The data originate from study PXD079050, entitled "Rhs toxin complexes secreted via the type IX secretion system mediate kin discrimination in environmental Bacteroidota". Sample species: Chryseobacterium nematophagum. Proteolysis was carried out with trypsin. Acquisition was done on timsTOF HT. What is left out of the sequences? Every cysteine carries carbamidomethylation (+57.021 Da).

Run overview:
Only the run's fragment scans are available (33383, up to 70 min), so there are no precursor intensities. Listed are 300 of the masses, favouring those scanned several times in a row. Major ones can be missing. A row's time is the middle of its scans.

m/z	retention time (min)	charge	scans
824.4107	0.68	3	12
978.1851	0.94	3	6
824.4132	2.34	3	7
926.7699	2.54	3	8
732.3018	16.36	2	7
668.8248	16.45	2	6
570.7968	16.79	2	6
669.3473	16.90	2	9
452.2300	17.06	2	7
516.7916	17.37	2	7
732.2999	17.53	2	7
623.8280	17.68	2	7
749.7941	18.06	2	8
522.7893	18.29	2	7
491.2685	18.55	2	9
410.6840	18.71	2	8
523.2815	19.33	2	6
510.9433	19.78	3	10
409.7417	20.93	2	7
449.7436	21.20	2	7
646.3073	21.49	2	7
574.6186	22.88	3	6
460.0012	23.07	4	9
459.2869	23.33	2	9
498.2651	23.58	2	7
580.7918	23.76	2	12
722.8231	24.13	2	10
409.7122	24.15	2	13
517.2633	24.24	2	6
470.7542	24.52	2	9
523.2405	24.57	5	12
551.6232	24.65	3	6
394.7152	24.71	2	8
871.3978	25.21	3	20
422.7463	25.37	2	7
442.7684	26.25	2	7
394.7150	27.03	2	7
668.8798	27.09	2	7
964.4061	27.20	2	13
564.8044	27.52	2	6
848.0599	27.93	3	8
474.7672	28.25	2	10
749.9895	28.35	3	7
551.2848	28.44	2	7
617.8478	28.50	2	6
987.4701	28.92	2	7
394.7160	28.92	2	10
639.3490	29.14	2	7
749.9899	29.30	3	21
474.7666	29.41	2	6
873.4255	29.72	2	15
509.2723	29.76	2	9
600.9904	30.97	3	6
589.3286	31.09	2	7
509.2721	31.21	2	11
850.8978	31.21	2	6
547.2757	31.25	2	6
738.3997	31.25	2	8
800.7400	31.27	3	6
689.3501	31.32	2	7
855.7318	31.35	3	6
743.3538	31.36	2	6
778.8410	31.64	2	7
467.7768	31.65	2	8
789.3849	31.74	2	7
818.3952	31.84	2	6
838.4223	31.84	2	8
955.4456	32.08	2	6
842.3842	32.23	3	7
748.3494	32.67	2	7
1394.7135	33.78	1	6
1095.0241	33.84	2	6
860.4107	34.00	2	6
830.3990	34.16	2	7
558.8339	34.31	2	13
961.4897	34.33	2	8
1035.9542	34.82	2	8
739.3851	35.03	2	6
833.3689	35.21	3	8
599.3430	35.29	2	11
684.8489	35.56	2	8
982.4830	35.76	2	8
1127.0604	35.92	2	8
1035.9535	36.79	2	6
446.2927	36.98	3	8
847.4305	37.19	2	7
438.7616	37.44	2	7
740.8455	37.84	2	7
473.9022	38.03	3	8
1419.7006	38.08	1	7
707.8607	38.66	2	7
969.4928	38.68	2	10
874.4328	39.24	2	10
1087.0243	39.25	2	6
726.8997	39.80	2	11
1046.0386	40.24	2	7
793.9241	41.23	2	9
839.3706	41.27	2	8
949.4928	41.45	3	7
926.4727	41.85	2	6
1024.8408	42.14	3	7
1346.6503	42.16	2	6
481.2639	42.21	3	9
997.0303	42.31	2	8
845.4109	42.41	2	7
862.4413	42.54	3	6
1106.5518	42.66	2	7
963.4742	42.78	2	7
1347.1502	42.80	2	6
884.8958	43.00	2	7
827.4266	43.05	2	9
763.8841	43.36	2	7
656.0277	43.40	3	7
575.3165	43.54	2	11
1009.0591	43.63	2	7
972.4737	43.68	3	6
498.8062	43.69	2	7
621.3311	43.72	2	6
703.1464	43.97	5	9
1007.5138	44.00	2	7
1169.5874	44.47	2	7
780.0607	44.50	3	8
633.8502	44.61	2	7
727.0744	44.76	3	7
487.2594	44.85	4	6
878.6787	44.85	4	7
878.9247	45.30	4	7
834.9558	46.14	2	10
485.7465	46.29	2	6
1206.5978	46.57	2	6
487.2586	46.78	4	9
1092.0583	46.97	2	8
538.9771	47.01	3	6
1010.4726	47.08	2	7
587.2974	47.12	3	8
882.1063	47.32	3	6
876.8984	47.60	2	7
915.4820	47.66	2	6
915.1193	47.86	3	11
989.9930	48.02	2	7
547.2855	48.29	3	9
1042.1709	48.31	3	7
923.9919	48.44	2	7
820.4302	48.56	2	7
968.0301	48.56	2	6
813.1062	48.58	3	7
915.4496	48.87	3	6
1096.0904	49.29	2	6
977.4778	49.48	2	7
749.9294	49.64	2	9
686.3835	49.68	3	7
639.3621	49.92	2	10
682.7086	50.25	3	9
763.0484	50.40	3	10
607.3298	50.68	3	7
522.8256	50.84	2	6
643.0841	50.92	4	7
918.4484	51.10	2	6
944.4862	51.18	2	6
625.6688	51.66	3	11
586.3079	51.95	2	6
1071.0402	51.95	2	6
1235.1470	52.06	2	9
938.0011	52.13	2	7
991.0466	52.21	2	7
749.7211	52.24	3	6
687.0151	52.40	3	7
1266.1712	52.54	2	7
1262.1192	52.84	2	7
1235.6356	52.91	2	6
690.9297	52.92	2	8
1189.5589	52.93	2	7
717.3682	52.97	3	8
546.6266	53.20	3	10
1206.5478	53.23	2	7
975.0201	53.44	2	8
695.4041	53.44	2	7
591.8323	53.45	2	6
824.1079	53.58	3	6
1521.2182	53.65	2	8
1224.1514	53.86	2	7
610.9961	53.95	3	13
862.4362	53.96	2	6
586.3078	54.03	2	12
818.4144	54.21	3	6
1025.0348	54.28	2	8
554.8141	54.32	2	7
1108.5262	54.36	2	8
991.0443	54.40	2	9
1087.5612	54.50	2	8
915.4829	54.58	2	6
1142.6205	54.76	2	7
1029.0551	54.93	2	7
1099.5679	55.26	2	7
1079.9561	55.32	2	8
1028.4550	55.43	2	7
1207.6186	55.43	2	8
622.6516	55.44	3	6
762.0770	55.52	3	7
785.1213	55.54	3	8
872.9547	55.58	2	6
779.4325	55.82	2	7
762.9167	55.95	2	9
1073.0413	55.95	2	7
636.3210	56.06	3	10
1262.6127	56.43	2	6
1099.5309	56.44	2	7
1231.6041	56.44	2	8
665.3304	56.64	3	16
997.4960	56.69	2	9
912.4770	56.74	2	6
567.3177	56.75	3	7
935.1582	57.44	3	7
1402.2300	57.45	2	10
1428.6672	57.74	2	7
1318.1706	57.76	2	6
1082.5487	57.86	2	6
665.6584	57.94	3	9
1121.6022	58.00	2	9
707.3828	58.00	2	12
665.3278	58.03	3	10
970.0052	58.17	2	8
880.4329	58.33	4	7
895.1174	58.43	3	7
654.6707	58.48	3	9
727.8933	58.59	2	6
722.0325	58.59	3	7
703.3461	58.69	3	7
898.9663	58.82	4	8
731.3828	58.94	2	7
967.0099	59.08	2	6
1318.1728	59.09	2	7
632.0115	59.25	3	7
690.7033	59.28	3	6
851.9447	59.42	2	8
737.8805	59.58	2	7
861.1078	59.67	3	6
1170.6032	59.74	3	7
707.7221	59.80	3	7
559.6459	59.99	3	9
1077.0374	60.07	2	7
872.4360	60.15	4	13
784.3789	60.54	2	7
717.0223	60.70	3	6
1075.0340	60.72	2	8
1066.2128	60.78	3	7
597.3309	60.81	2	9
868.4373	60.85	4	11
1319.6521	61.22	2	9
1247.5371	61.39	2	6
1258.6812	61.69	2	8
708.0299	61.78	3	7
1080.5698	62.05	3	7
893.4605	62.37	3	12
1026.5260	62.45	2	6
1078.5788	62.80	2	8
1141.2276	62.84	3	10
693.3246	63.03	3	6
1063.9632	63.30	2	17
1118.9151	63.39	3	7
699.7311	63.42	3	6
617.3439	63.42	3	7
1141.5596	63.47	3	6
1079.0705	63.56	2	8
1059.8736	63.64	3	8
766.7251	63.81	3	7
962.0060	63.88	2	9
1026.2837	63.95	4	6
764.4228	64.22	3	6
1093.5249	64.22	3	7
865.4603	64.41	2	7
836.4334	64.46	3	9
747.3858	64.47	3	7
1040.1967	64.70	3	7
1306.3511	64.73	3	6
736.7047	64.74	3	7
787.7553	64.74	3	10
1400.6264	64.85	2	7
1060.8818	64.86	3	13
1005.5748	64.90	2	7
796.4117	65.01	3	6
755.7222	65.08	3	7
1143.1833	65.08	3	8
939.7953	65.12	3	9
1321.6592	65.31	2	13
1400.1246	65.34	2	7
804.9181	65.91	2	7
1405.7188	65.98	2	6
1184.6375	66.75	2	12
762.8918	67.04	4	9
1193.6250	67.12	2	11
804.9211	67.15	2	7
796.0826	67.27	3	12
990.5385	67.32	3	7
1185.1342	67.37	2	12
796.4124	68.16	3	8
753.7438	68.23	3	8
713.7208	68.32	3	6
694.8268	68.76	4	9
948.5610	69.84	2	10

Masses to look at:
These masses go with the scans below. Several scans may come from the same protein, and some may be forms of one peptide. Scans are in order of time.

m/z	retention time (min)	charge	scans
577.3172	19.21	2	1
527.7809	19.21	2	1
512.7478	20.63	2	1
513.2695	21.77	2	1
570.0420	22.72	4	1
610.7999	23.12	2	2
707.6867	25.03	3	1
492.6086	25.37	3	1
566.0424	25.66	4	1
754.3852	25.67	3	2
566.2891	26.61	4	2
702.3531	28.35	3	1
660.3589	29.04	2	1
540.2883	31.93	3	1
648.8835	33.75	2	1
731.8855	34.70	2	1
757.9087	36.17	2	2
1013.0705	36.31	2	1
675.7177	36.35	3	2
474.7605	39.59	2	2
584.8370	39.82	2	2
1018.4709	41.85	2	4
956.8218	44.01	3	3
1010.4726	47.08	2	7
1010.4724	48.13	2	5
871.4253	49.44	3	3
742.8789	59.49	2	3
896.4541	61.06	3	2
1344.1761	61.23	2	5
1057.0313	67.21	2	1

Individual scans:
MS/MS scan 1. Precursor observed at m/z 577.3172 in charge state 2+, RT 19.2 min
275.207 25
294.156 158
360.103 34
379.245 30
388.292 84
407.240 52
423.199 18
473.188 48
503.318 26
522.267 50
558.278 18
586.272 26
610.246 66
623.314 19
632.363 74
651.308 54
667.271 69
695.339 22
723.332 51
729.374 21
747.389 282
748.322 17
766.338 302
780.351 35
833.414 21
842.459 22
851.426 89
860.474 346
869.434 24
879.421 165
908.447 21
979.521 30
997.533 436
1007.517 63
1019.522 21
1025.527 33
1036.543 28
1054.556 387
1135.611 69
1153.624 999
Assignments:
ion	m/z
y2	275.21
b3	294.16
internal DED	360.10
a4	379.25
y3	388.29
b4	407.24
internal GHID	423.20
internal IDED	473.19
y4	503.32
b5	522.27
a6	623.31
y5	632.36
b6	651.31
y6-H2O	729.37
y6	747.39
b7-H2O	748.32
b7	766.34
y7-H2O	842.46
a8	851.43
y7	860.47
b8	879.42
y8-H2O	979.52
y8	997.53
b9	1007.52
y9-H2O	1036.54
y9	1054.56
precursor	1153.62
ID: VGHIDEDLKK (confidence 99%)

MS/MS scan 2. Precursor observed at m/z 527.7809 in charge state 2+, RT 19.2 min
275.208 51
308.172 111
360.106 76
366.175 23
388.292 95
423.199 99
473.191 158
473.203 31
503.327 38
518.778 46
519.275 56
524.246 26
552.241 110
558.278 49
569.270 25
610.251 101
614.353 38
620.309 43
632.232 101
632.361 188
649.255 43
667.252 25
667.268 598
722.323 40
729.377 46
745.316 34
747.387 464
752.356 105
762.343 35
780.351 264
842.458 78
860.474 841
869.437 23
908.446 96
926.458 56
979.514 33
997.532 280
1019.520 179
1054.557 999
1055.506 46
Compared with scan 1, the neutral mass is about 99.07 Da lighter. Recurring here: that scan's y2, y3, y5, y6, y7 and y8. Shifted by that mass: that scan's b4 to 308.17 (b3 here), b5 to 423.20 (b4 here), b6 to 552.24 (b5 here), b7 to 667.27 (b6 here), b8 to 780.35 (b7 here).
Assignments:
ion	m/z
y2	275.21
b3	308.17
internal DED	360.11
internal HID	366.18
y3	388.29
b4	423.20
internal IDED	473.19
precursor-H2O++	518.78
precursor-H2O++ M+1	519.28
a5	524.25
b5	552.24
y5-H2O	614.35
y5	632.36
b6-H2O	649.26
b6	667.27
y6-H2O	729.38
y6	747.39
a7	752.36
b7-H2O	762.34
b7	780.35
y7-H2O	842.46
y7	860.47
b8	908.45
y8-H2O	979.51
y8	997.53
precursor	1054.56
ID: GHIDEDLKK (confidence 99%)

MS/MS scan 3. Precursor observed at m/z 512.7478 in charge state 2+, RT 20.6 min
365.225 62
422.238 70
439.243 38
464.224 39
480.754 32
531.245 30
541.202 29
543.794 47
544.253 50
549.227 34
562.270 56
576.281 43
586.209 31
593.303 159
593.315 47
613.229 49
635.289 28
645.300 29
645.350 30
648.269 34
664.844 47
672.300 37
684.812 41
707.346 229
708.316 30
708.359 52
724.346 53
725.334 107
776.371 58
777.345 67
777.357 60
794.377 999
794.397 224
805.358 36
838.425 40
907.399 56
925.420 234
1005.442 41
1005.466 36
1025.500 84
Assignments:
ion	m/z
y4	422.24
y6-NH3	576.28
y6	593.30
y7	707.35
y8-H2O	776.37
y8-NH3	777.36
y8	794.38
y9-H2O	907.40
y9	925.42
ID: VMSNGNGFAK (confidence 99%)

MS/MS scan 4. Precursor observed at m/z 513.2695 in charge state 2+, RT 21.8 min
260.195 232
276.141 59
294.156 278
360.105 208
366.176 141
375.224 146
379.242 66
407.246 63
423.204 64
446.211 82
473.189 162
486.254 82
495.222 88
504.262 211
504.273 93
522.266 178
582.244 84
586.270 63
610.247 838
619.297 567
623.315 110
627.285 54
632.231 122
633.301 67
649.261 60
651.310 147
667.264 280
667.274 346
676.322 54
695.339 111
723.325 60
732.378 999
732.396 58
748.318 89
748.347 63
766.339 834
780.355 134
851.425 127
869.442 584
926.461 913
Relative to scan 1, this peptide measures about 128.10 Da lighter. The peaks in common include that scan's b3, b4, b5, b6 and b7. Shifted by that mass: scan 1's y3 to 260.20 (y2 here), y4 to 375.22 (y3 here), y5 to 504.26 (y4 here), y6 to 619.30 (y5 here), y7 to 732.38 (y6 here).
Assignments:
ion	m/z
y2	260.20
b3-H2O	276.14
b3	294.16
internal DED	360.11
internal HID	366.18
y3	375.22
b4	407.25
internal IDED	473.19
y4-H2O	486.25
internal HIDE	495.22
y4	504.26
b5	522.27
y5	619.30
a6	623.32
b6-H2O	633.30
b6	651.31
y6	732.38
b7-H2O	748.32
b7	766.34
y7-H2O	851.43
y7	869.44
y8	926.46
ID: VGHIDEDLK (confidence 99%)

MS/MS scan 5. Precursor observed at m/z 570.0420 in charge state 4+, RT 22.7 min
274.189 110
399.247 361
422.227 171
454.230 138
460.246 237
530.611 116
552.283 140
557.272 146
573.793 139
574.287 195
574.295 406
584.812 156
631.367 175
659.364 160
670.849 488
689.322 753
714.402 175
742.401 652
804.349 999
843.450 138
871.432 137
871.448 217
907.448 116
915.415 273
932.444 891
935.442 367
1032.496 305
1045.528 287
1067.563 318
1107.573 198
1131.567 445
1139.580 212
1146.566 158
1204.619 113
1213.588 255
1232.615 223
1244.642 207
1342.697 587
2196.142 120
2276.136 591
Assignments:
ion	m/z
y2	274.19
b4	399.25
y5-NH3	557.27
y10++	573.79
y5	574.30
a6	631.37
b6	659.36
y6	689.32
b7-CH4SO	742.40
y7	804.35
b8-CH4SO	871.45
a8	907.45
y8-NH3	915.42
y8	932.44
b8	935.44
b9	1032.50
y9	1045.53
b10-CH4SO	1067.56
b10	1131.57
y10	1146.57
a11	1204.62
b11	1232.62
y12	1342.70
ID: RGGKPYM[Oxidation]EPVTLKDDNGEVR (confidence 99%)

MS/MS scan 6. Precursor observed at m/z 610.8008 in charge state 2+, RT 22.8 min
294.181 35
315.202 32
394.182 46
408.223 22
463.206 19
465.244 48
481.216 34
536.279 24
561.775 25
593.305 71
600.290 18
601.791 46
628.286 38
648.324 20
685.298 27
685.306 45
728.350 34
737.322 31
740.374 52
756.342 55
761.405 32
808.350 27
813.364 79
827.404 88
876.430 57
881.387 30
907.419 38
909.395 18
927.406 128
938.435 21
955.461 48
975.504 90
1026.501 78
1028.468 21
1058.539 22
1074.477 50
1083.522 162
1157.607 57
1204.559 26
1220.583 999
Assignments:
ion	m/z
y2	294.18
b4	394.18
y3	408.22
b5-H2O	463.21
y4	465.24
b5	481.22
y5	536.28
y6	593.31
a6	600.29
precursor-H2O++	601.79
b6	628.29
b7	685.31
a8	728.35
y7	740.37
b8	756.34
b9	813.36
y8	827.40
b10-H2O	909.40
b10	927.41
y9-NH3	938.44
y9	955.46
y10	1026.50
b11	1074.48
y11	1083.52
precursor	1220.58
ID: HGAQSFGAGNFK (confidence 99%)
Looks chimeric with: VM[Oxidation]VDLEDEKK [z=2] - y5 648.32, y6 761.41, y7 876.43, y8 975.50

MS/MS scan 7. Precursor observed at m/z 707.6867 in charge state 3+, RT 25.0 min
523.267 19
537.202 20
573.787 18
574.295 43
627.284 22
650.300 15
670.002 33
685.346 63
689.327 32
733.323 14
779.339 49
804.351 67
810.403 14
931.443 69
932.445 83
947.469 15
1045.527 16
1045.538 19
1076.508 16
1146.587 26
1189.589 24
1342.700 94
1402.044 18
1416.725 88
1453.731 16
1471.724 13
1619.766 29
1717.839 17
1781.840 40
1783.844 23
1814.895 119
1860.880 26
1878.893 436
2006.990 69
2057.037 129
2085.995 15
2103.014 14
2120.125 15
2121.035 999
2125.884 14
Relative to scan 5, the neutral mass is about 156.10 Da lighter. Recurring here: scan 5's y5, y6, y7, y8, y9, y10, y10++ and y12. Shifted by that mass: that scan's b8 to 779.34 (b7 here), b11 to 1076.51 (b10 here).
Assignments:
ion	m/z
y9++	523.27
internal PYM[Oxidation]E	537.20
y10++	573.79
y5	574.30
b6	650.30
y6	689.33
internal PYM[Oxidation]EPV	733.32
b7	779.34
y7	804.35
y16-NH3++	931.44
y8	932.45
y9	1045.53
b10	1076.51
y10	1146.59
b11	1189.59
y12	1342.70
y13-H2O	1453.73
y13	1471.72
y15-CH4SO	1717.84
y15	1781.84
b17-CH4SO	1783.84
y16-CH4SO	1814.90
y16-H2O	1860.88
y16	1878.89
y17	2006.99
precursor	2121.04
ID: GGKPYM[Oxidation]EPVTLKDDNGEVR (confidence 99%)

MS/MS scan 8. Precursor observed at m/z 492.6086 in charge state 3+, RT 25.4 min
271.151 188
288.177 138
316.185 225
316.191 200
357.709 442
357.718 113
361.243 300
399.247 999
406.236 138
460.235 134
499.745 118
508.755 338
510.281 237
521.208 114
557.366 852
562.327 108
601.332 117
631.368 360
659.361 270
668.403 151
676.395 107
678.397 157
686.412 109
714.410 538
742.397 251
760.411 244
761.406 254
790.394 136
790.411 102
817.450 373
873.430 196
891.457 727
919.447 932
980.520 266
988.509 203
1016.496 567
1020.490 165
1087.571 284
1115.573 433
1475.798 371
Assignments:
ion	m/z
b3	271.15
y3	361.24
b4	399.25
b8++	460.24
b9-H2O++	499.75
b9++	508.76
internal PYME	521.21
y5	557.37
a6	631.37
b6	659.36
y6-H2O	668.40
y6	686.41
b7	790.41
y7	817.45
a8	891.46
b8	919.45
y8	980.52
a9	988.51
b9	1016.50
a10	1087.57
b10	1115.57
precursor	1475.80
ID: RGGKPYMEPVTLK (confidence 99%)

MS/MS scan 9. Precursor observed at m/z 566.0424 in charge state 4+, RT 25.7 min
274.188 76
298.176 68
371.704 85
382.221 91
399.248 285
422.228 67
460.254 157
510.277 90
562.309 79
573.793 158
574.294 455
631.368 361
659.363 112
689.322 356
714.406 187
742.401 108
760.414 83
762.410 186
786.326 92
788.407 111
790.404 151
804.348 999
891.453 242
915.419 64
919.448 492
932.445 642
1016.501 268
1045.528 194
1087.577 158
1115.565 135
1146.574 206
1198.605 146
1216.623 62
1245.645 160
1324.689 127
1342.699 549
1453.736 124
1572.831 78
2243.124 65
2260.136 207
Against scan 5, the neutral mass is about 16.00 Da lighter. The peaks in common include scan 5's y5, y6, y7, y8, y9, y10, y10++ and y12. Moved by the same mass: scan 5's b8 to 919.45, b9 to 1016.50, b10 to 1115.57, b11 to 1216.62.
Assignments:
ion	m/z
y2	274.19
internal PVT	298.18
b4-NH3	382.22
b4	399.25
y4	460.25
y10++	573.79
y5	574.29
a6	631.37
b6	659.36
y6	689.32
a7	762.41
b7	790.40
y7	804.35
a8	891.45
y8-NH3	915.42
b8	919.45
y8	932.45
b9	1016.50
y9	1045.53
a10	1087.58
b10	1115.57
y10	1146.57
b11-H2O	1198.61
b11	1216.62
y11	1245.65
y12-H2O	1324.69
y12	1342.70
y13-H2O	1453.74
b14	1572.83
ID: RGGKPYMEPVTLKDDNGEVR (confidence 99%)

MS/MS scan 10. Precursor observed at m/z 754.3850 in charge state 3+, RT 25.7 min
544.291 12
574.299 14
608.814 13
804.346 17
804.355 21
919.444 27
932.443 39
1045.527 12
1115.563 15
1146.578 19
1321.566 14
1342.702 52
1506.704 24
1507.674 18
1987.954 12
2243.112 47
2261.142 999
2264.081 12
Same neutral mass as scan 9, in a different charge state and at about the same time. The peaks in common include scan 9's b8, b10, y5, y7, y8, y9, y10 and y12.
Assignments:
ion	m/z
y5	574.30
b11++	608.81
y7	804.35
b8	919.44
y8	932.44
y9	1045.53
b10	1115.56
y10	1146.58
y12	1342.70
b18	1987.95
precursor	2261.14
ID: RGGKPYMEPVTLKDDNGEVR (confidence 90%)

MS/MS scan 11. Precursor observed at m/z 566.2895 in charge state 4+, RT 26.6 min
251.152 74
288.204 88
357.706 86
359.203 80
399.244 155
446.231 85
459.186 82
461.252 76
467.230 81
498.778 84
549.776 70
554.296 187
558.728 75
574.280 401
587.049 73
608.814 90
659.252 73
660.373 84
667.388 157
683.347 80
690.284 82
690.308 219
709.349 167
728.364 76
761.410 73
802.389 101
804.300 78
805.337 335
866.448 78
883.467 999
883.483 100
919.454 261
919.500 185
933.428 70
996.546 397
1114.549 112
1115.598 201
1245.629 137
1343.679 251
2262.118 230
Compared with scan 9, the neutral mass is about 0.99 Da heavier. The peaks in common include that scan's b4 and b8. Shifted by that mass, divided by the ion's charge: that scan's y6 to 690.31, y7 to 805.34, y8 to 933.43, y10++ to 574.28, y12 to 1343.68.
Assignments:
ion	m/z
b4	399.24
b10-NH3++	549.78
y10++	574.28
b11++	608.81
y6	690.31
y13-NH3++	728.36
y14++	802.39
y7	805.34
b8	919.45
y8	933.43
y12	1343.68
precursor	2262.12
ID: RGGKPYMEPVTLKDDN[Deamidated]GEVR (confidence 80%)

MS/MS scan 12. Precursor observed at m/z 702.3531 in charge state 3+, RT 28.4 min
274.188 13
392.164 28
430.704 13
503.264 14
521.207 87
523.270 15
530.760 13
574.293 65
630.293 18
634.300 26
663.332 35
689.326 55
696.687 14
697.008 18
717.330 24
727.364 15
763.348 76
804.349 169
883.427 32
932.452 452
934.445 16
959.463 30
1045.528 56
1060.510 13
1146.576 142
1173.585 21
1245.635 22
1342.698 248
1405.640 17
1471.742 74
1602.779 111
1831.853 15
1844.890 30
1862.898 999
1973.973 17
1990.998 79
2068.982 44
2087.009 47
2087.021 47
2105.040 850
Compared with scan 7, the neutral mass is about 16.00 Da lighter. Shared peaks include that scan's y6, y7, y8, y9, y9++, y10, y12 and y13. Shifted by that mass: that scan's b6 to 634.30, b7 to 763.35, b10 to 1060.51, b11 to 1173.59, y16 to 1862.90.
Assignments:
ion	m/z
y2	274.19
internal PYM	392.16
b8++	430.70
b5	503.26
internal PYME	521.21
y9++	523.27
b10++	530.76
y5	574.29
b6	634.30
y12-NH3++	663.33
y6	689.33
internal PYMEPV	717.33
y13-H2O++	727.36
b7	763.35
y7	804.35
y15++	883.43
y8	932.45
b9	959.46
y9	1045.53
b10	1060.51
y10	1146.58
b11	1173.59
y11	1245.64
y12	1342.70
y13	1471.74
y14	1602.78
b17	1831.85
y16-H2O	1844.89
y16	1862.90
y17-NH3	1973.97
y17	1991.00
precursor	2105.04
ID: GGKPYMEPVTLKDDNGEVR (confidence 99%)

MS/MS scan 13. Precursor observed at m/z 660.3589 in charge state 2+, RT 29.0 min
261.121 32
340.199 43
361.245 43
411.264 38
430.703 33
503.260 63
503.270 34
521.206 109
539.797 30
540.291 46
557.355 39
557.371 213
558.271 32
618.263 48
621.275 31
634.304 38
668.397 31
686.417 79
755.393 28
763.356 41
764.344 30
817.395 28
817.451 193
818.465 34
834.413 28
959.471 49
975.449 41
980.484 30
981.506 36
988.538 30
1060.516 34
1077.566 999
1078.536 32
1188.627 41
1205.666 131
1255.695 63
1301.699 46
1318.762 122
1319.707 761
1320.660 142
Against scan 8, this peptide measures about 156.10 Da lighter. Recurring here: that scan's y3, y5, y6 and y7. Moved by the same mass, divided by the ion's charge: that scan's b6 to 503.26 (b5 here), b7 to 634.30 (b6 here), b8 to 763.36 (b7 here), b9++ to 430.70 (b8++ here), b10 to 959.47 (b9 here).
Assignments:
ion	m/z
b4	340.20
y3	361.25
internal PVTL	411.26
b8++	430.70
b5	503.26
internal PYME	521.21
y5	557.37
internal PYMEP	618.26
b6	634.30
y6-H2O	668.40
y6	686.42
b7	763.36
y7	817.45
b9	959.47
b10	1060.52
y9	1077.57
y10-NH3	1188.63
y10	1205.67
precursor	1319.71
ID: GGKPYMEPVTLK (confidence 99%)

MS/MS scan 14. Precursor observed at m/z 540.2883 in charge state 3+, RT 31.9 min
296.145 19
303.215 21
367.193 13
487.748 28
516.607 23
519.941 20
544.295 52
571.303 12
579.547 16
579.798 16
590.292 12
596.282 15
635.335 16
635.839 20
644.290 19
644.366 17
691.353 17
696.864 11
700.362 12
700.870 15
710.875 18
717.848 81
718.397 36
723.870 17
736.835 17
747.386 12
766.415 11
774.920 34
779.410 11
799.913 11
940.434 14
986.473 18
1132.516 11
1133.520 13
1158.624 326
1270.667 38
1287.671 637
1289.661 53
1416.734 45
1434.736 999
Assignments:
ion	m/z
y2	303.22
y7++	487.75
y8++	544.30
y9-NH3++	571.30
y10-H2O++	635.34
y10-H2O++ M+1	635.84
y9	1158.62
y10	1287.67
y11-H2O	1416.73
y11	1434.74
ID: ALFEALEREQEKR (confidence 99%)

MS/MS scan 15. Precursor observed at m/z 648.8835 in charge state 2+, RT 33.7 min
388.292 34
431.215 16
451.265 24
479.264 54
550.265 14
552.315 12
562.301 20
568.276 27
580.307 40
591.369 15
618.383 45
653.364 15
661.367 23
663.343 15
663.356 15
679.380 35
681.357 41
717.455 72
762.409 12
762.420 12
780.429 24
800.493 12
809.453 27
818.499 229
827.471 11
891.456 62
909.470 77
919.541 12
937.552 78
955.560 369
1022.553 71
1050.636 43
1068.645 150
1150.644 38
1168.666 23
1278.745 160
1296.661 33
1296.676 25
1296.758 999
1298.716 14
Assignments:
ion	m/z
y3	388.29
internal TVTE	431.22
a4	451.27
b4	479.26
a5	552.32
b5-H2O	562.30
b5	580.31
y10++	591.37
y5	618.38
b6-H2O	661.37
b6	679.38
y6	717.46
b7-H2O	762.41
b7	780.43
y7-H2O	800.49
y7	818.50
b8-H2O	891.46
b8	909.47
y8-H2O	937.55
y8	955.56
b9	1022.55
y9-H2O	1050.64
y9	1068.65
b10	1150.64
precursor	1296.76
ID: DIIHTVTELKK (confidence 99%)

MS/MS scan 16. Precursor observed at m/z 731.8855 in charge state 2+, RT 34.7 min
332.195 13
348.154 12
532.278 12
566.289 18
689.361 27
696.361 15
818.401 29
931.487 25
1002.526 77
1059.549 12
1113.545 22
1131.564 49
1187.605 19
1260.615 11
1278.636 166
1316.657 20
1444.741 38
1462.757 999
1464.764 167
Relative to scan 14, this peptide measures about 156.09 Da lighter. Shifted by that mass: that scan's y9 to 1002.53 (y8 here), y10 to 1131.56 (y9 here), y11 to 1278.64 (y10 here).
Assignments:
ion	m/z
b3	332.20
internal FEA	348.15
b5	532.28
y9++	566.29
y5	689.36
y11++	696.36
y6	818.40
y7	931.49
y8	1002.53
b9	1059.55
y9-H2O	1113.55
y9	1131.56
b10	1187.61
y10-H2O	1260.62
y10	1278.64
b11	1316.66
precursor	1462.76
ID: ALFEALEREQEK (confidence 99%)

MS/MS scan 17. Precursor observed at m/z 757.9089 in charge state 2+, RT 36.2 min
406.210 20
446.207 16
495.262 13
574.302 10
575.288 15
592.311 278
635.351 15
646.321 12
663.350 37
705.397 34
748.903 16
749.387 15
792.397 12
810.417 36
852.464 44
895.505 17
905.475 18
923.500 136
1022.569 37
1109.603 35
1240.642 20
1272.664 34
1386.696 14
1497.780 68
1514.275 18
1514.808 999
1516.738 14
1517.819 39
Assignments:
ion	m/z
b3	406.21
internal PGYQ	446.21
y4	495.26
y5-NH3	575.29
y5	592.31
a6	635.35
b6-NH3	646.32
b6	663.35
y6	705.40
precursor-H2O++	748.90
precursor-NH3++	749.39
b7-H2O	792.40
b7	810.42
y7	852.46
a8	895.51
b8	923.50
y9	1022.57
y10	1109.60
b11	1240.64
y11	1272.66
y12	1386.70
precursor	1514.81
ID: KNYSGIFIPGYQK (confidence 99%)

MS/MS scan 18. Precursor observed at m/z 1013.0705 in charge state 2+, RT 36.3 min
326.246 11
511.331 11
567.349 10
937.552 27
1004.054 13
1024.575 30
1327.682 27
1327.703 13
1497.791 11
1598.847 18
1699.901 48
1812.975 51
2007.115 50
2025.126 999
Assignments:
ion	m/z
b3	326.25
y4	511.33
b6-H2O	567.35
y8	937.55
precursor-H2O++	1004.05
y9	1024.58
y12	1327.68
y14	1497.79
y15	1598.85
y16	1699.90
y17	1812.98
precursor	2025.13
ID: LVLTTGLTSDSPISEHVKK (confidence 90%)

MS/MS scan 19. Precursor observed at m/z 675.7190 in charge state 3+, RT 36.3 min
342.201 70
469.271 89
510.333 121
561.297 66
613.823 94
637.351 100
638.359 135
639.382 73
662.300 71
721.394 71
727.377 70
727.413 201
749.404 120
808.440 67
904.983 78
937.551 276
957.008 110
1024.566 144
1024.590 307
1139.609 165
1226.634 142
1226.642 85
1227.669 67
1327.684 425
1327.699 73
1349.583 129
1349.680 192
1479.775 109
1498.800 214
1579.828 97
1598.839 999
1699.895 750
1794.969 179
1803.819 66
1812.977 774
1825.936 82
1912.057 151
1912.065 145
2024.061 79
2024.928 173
Same neutral mass as scan 18, in a different charge state and at about the same time. Shared peaks include that scan's y8, y9, y12, y15, y16 and y17.
Assignments:
ion	m/z
y8++	469.27
b5-H2O	510.33
y10-H2O++	561.30
y11++	613.82
y6	727.41
y14++	749.40
y8	937.55
y9	1024.59
y10	1139.61
y11	1226.63
y12	1327.68
y14-H2O	1479.78
y15	1598.84
y16	1699.90
y17-H2O	1794.97
y17	1812.98
y18	1912.06
ID: LVLTTGLTSDSPISEHVKK (confidence 99%)

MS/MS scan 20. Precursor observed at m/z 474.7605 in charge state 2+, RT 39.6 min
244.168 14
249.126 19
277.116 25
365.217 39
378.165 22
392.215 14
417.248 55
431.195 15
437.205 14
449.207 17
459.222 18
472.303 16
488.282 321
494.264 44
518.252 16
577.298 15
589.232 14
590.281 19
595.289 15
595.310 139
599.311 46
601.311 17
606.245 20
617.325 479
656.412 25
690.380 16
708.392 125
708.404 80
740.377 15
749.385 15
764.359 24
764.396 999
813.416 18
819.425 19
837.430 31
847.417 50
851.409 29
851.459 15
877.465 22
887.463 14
Relative to scan 16, the neutral mass is about 514.25 Da lighter. Moved by the same mass: scan 16's y7 to 417.25 (y3 here), y8 to 488.28 (y4 here), y9 to 617.33 (y5 here), y10 to 764.40 (y6 here).
Assignments:
ion	m/z
internal FE-CO	249.13
internal FE	277.12
y3	417.25
y4	488.28
y5-H2O	599.31
y5	617.33
y6	764.40
y7	877.47
ID: ALFEALER (confidence 95%)

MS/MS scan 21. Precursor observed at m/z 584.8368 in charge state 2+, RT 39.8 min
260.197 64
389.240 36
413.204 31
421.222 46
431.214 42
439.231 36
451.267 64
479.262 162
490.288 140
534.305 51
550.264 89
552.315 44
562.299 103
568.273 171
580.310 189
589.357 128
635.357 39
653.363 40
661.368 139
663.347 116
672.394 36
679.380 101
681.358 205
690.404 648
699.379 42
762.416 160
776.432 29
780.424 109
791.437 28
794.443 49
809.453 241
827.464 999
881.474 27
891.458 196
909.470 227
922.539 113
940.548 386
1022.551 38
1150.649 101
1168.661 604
Against scan 15, this peptide measures about 128.09 Da lighter. Recurring here: scan 15's b4, b5, b6, b7, b8 and b9. Moved by the same mass: that scan's y3 to 260.20 (y2 here), y5 to 490.29 (y4 here), y6 to 589.36 (y5 here), y7 to 690.40 (y6 here), y8 to 827.46 (y7 here).
Assignments:
ion	m/z
y2	260.20
y3	389.24
internal TVTE	431.21
internal HTVT	439.23
a4	451.27
b4	479.26
y4	490.29
a5	552.32
b5-H2O	562.30
b5	580.31
y5	589.36
b6-H2O	661.37
y6-H2O	672.39
b6	679.38
y6	690.40
b7-H2O	762.42
b7	780.42
y7-H2O	809.45
y7	827.46
a8	881.47
b8-H2O	891.46
b8	909.47
y8-H2O	922.54
y8	940.55
b9	1022.55
precursor	1168.66
ID: DIIHTVTELK (confidence 99%)

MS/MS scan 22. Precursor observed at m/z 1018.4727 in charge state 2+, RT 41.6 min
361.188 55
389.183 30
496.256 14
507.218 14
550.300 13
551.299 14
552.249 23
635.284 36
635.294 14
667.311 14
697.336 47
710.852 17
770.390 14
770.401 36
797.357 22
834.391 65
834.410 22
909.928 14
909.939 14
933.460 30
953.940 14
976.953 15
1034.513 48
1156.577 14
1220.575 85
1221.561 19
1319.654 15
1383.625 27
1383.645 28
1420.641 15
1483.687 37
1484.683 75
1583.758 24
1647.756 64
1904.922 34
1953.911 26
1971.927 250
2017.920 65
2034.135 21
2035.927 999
Assignments:
ion	m/z
a4	361.19
b4	389.18
y4	550.30
b5	552.25
b6-H2O	635.28
y5	697.34
y6-CH4SO	770.40
y6	834.39
y7	933.46
y8	1034.51
y10-CH4SO	1156.58
y10	1220.58
y11	1383.65
y12	1484.68
y13-CH4SO	1583.76
y13	1647.76
y16	1904.92
precursor	2035.93
ID: MSGIYTYGETVHM[Oxidation]FVER (confidence 99%)

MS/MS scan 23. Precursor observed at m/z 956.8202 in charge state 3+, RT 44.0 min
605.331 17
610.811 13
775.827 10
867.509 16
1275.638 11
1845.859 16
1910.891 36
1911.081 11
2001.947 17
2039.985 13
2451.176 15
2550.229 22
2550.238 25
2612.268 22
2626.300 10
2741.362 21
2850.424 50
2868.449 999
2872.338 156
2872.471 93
Assignments:
ion	m/z
y12++	605.33
b10++	610.81
y8	867.51
b22++	1275.64
b15	1845.86
b17	2001.95
y18	2039.99
b21	2451.18
b22	2550.24
y23	2612.27
precursor	2868.45
ID: KKSQVEEYLDFYEGEGVQHIAVATK (confidence 90%)

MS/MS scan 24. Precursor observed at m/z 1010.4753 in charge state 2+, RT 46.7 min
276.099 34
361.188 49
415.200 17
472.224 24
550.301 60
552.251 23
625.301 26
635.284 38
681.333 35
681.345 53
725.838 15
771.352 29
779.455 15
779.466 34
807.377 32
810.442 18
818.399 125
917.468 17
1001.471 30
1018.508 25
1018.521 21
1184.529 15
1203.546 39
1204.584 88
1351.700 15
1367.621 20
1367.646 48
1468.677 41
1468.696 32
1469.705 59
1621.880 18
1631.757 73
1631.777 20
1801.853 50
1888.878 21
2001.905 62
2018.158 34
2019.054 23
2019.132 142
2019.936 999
Compared with scan 22, the neutral mass is about 15.99 Da lighter. Recurring here: that scan's b5 and y4. Moved by the same mass: scan 22's y5 to 681.35, y6 to 818.40, y7 to 917.47, y8 to 1018.51, y10 to 1204.58.
Assignments:
ion	m/z
b3	276.10
y4	550.30
b5	552.25
b6-H2O	635.28
y5	681.35
y12-H2O++	725.84
y13-H2O++	807.38
y6	818.40
y7	917.47
precursor-H2O++	1001.47
y8	1018.51
b11-H2O	1184.53
y10	1204.58
y11	1367.65
y12	1468.70
y13	1631.76
y15	1801.85
y16	1888.88
precursor	2019.94
ID: MSGIYTYGETVHMFVER (confidence 99%)

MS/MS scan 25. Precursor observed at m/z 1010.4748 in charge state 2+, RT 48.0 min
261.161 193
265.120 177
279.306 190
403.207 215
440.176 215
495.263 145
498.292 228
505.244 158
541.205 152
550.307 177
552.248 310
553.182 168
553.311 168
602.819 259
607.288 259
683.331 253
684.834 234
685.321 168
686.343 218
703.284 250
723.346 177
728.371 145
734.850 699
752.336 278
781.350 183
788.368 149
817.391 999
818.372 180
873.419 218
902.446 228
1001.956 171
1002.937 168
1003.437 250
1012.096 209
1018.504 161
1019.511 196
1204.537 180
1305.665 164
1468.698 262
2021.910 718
Same precursor as scan 24. Recurring here: that scan's b5, y4, y8 and y12.
Assignments:
ion	m/z
y4	550.31
b5	552.25
y12++	734.85
precursor-NH3++	1001.96
y8	1018.50
y8 M+1	1019.51
y12	1468.70
ID: MSGIYTYGETVHMFVER (confidence 60%)

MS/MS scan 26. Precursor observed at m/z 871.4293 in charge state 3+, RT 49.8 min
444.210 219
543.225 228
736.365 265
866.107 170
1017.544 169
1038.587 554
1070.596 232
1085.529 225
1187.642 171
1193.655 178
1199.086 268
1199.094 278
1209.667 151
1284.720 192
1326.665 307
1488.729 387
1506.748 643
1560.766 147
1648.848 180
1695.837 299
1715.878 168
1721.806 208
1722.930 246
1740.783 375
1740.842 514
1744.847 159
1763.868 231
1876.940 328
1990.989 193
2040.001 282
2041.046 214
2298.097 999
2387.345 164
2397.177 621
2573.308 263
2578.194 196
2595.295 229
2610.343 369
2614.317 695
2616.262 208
Assignments:
ion	m/z
b4	444.21
y21++	1199.09
y12	1209.67
y15	1648.85
y16	1763.87
y17	1876.94
y18	2040.00
y20	2298.10
y21	2397.18
ID: SQVEEYLDFYEGEGVQHIAVATK (confidence 90%)

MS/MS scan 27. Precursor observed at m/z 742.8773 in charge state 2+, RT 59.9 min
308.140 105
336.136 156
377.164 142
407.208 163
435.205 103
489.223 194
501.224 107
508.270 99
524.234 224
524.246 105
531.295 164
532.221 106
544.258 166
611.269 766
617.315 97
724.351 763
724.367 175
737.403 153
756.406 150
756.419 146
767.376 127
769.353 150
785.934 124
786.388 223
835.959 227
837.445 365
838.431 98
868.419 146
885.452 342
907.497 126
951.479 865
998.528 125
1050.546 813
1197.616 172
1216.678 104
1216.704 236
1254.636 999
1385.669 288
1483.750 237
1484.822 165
Assignments:
ion	m/z
internal MGF	336.14
y3	377.16
a4	407.21
b4	435.21
y4	524.23
y5	611.27
y6	724.35
y7	837.45
y8	951.48
y9	1050.55
y10	1197.62
y11	1254.64
y12	1385.67
ID: VMGFVNILSFDDK (confidence 99%)

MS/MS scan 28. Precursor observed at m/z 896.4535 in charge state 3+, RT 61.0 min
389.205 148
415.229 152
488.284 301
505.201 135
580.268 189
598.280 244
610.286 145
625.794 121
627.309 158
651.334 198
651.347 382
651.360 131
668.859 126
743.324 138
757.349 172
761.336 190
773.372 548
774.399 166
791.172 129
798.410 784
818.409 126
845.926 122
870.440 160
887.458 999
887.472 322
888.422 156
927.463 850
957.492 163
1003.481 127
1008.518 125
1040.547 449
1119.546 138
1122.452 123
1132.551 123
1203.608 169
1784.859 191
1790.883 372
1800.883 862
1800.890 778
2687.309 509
Assignments:
ion	m/z
y5	488.28
internal PINGTD	598.28
b6-NH3	610.29
b6	627.31
y6	651.35
b7-NH3	757.35
y7	798.41
b8-NH3	870.44
b8	887.46
y8	927.46
y17++	957.49
y9	1040.55
y10	1203.61
y16	1800.88
ID: IAQAENFLPINGTDYIEFYVGNAK (confidence 90%)

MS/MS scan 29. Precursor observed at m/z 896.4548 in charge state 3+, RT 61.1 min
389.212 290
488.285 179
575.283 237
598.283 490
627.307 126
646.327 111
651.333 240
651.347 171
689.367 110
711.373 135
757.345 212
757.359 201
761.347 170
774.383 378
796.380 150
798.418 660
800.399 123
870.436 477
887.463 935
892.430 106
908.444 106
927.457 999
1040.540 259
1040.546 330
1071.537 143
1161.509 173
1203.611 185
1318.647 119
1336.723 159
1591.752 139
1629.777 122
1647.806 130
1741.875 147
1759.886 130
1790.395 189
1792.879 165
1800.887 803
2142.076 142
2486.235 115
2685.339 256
The same precursor as scan 28 and at about the same time. Shared peaks include that scan's b8, y5, y6, y7, y8, y9, y10 and y16.
Assignments:
ion	m/z
y4	389.21
y5	488.29
internal PINGTD	598.28
b6	627.31
y6	651.35
b7-NH3	757.35
b7	774.38
y7	798.42
b8-NH3	870.44
b8	887.46
y16-NH3++	892.43
y8	927.46
y9	1040.54
y10	1203.61
y11	1318.65
b15-H2O	1629.78
b15	1647.81
y16	1800.89
y22-NH3	2486.24
ID: IAQAENFLPINGTDYIEFYVGNAK (confidence 90%)

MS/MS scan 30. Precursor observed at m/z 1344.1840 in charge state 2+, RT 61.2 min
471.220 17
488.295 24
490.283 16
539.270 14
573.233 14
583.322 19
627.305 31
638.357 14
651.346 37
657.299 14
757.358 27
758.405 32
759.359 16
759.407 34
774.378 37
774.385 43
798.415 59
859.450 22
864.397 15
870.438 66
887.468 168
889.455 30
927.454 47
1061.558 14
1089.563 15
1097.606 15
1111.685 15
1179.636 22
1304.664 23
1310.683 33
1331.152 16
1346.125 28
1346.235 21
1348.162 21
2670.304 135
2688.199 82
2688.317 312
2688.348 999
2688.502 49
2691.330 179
Same neutral mass as scan 29, at another charge and at about the same time. Shared peaks include that scan's b6, b7, b8, y6, y7 and y8.
Assignments:
ion	m/z
b6	627.31
y6	651.35
b7-NH3	757.36
b7	774.38
y7	798.42
b8-NH3	870.44
b8	887.47
y8	927.45
b10	1097.61
ID: IAQAENFLPINGTDYIEFYVGNAK (confidence 90%)

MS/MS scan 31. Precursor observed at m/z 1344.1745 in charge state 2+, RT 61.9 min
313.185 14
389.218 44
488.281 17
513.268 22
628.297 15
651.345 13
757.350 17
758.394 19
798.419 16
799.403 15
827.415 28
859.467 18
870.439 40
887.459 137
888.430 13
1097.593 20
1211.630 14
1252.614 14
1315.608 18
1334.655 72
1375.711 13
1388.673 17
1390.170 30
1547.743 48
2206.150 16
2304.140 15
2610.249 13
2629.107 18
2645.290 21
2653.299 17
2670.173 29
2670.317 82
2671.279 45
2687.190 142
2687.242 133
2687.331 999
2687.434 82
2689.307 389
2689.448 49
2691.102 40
The same neutral mass as scan 28, in a different charge state. Shared peaks include that scan's b8, y5, y6 and y7.
Assignments:
ion	m/z
b3	313.19
y4	389.22
y5	488.28
b5	513.27
y6	651.35
b7-NH3	757.35
y7	798.42
a8	859.47
b8-NH3	870.44
b8	887.46
b10	1097.59
b11	1211.63
y20	2304.14
precursor	2687.33
ID: IAQAENFLPINGTDYIEFYVGNAK (confidence 90%)

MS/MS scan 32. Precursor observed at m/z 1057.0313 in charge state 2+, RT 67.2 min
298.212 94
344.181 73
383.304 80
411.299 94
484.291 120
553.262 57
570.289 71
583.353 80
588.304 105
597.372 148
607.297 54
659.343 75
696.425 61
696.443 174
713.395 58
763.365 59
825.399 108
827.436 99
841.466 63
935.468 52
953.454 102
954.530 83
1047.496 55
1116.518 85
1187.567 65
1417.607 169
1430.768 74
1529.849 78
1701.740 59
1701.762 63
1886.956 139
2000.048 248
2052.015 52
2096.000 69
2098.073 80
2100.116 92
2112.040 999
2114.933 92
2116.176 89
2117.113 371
Assignments:
ion	m/z
b3	298.21
a4	383.30
b4	411.30
internal LALW	484.29
b5	597.37
y5	607.30
b6	696.44
y7	825.40
y8	953.45
y9	1116.52
y10	1187.57
y12	1417.61
ID: ILALWVDDAYQAFEETTK (confidence 99%)

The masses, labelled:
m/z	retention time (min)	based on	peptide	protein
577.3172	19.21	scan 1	VGHIDEDLKK	hppD
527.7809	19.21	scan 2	GHIDEDLKK	hppD
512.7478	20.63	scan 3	VMSNGNGFAK	hppD
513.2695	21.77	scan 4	VGHIDEDLK	hppD
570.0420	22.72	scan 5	RGGKPYM[Oxidation]EPVTLKDDNGEVR	hppD
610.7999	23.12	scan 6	HGAQSFGAGNFK	hppD
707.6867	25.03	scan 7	GGKPYM[Oxidation]EPVTLKDDNGEVR	hppD
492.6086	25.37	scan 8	RGGKPYMEPVTLK	hppD
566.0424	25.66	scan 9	RGGKPYMEPVTLKDDNGEVR	hppD
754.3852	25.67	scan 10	RGGKPYMEPVTLKDDNGEVR	hppD
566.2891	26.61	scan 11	RGGKPYMEPVTLKDDN[Deamidated]GEVR (uncertain)	hppD, if the peptide is right
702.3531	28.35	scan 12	GGKPYMEPVTLKDDNGEVR	hppD
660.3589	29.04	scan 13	GGKPYMEPVTLK	hppD
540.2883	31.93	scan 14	ALFEALEREQEKR	hppD
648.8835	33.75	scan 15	DIIHTVTELKK	hppD
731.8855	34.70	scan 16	ALFEALEREQEK	hppD
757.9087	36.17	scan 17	KNYSGIFIPGYQK	hppD
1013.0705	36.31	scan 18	LVLTTGLTSDSPISEHVKK	hppD
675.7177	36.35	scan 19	LVLTTGLTSDSPISEHVKK	hppD
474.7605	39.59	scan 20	ALFEALER	hppD
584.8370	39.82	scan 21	DIIHTVTELK	hppD
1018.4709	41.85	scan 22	MSGIYTYGETVHM[Oxidation]FVER	hppD
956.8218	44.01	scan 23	KKSQVEEYLDFYEGEGVQHIAVATK	hppD
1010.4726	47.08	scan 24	MSGIYTYGETVHMFVER	hppD
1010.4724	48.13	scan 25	MSGIYTYGETVHMFVER (uncertain)	hppD, if the peptide is right
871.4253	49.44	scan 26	SQVEEYLDFYEGEGVQHIAVATK	hppD
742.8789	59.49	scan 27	VMGFVNILSFDDK	hppD
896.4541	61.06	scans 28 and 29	IAQAENFLPINGTDYIEFYVGNAK	hppD
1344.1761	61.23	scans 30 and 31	IAQAENFLPINGTDYIEFYVGNAK	hppD
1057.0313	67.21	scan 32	ILALWVDDAYQAFEETTK	hppD

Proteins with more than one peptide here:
- Scans 1, 2, 3, 4, 5, 6, 7, 8, 9, 10, 12, 13, 14, 15, 16, 17, 18, 19, 20, 21, 22, 23, 24, 26, 27, 28, 29, 30, 31 and 32: 22 peptides of 4-hydroxyphenylpyruvate dioxygenase (hppD, A0A3M7LBI0). These scans cover residues 10-33, 72-90, 97-164, 201-213, 226-235, 246-281, 302-311 and 349-373 of its 376 residues. Scans 11 and 25 may belong here too.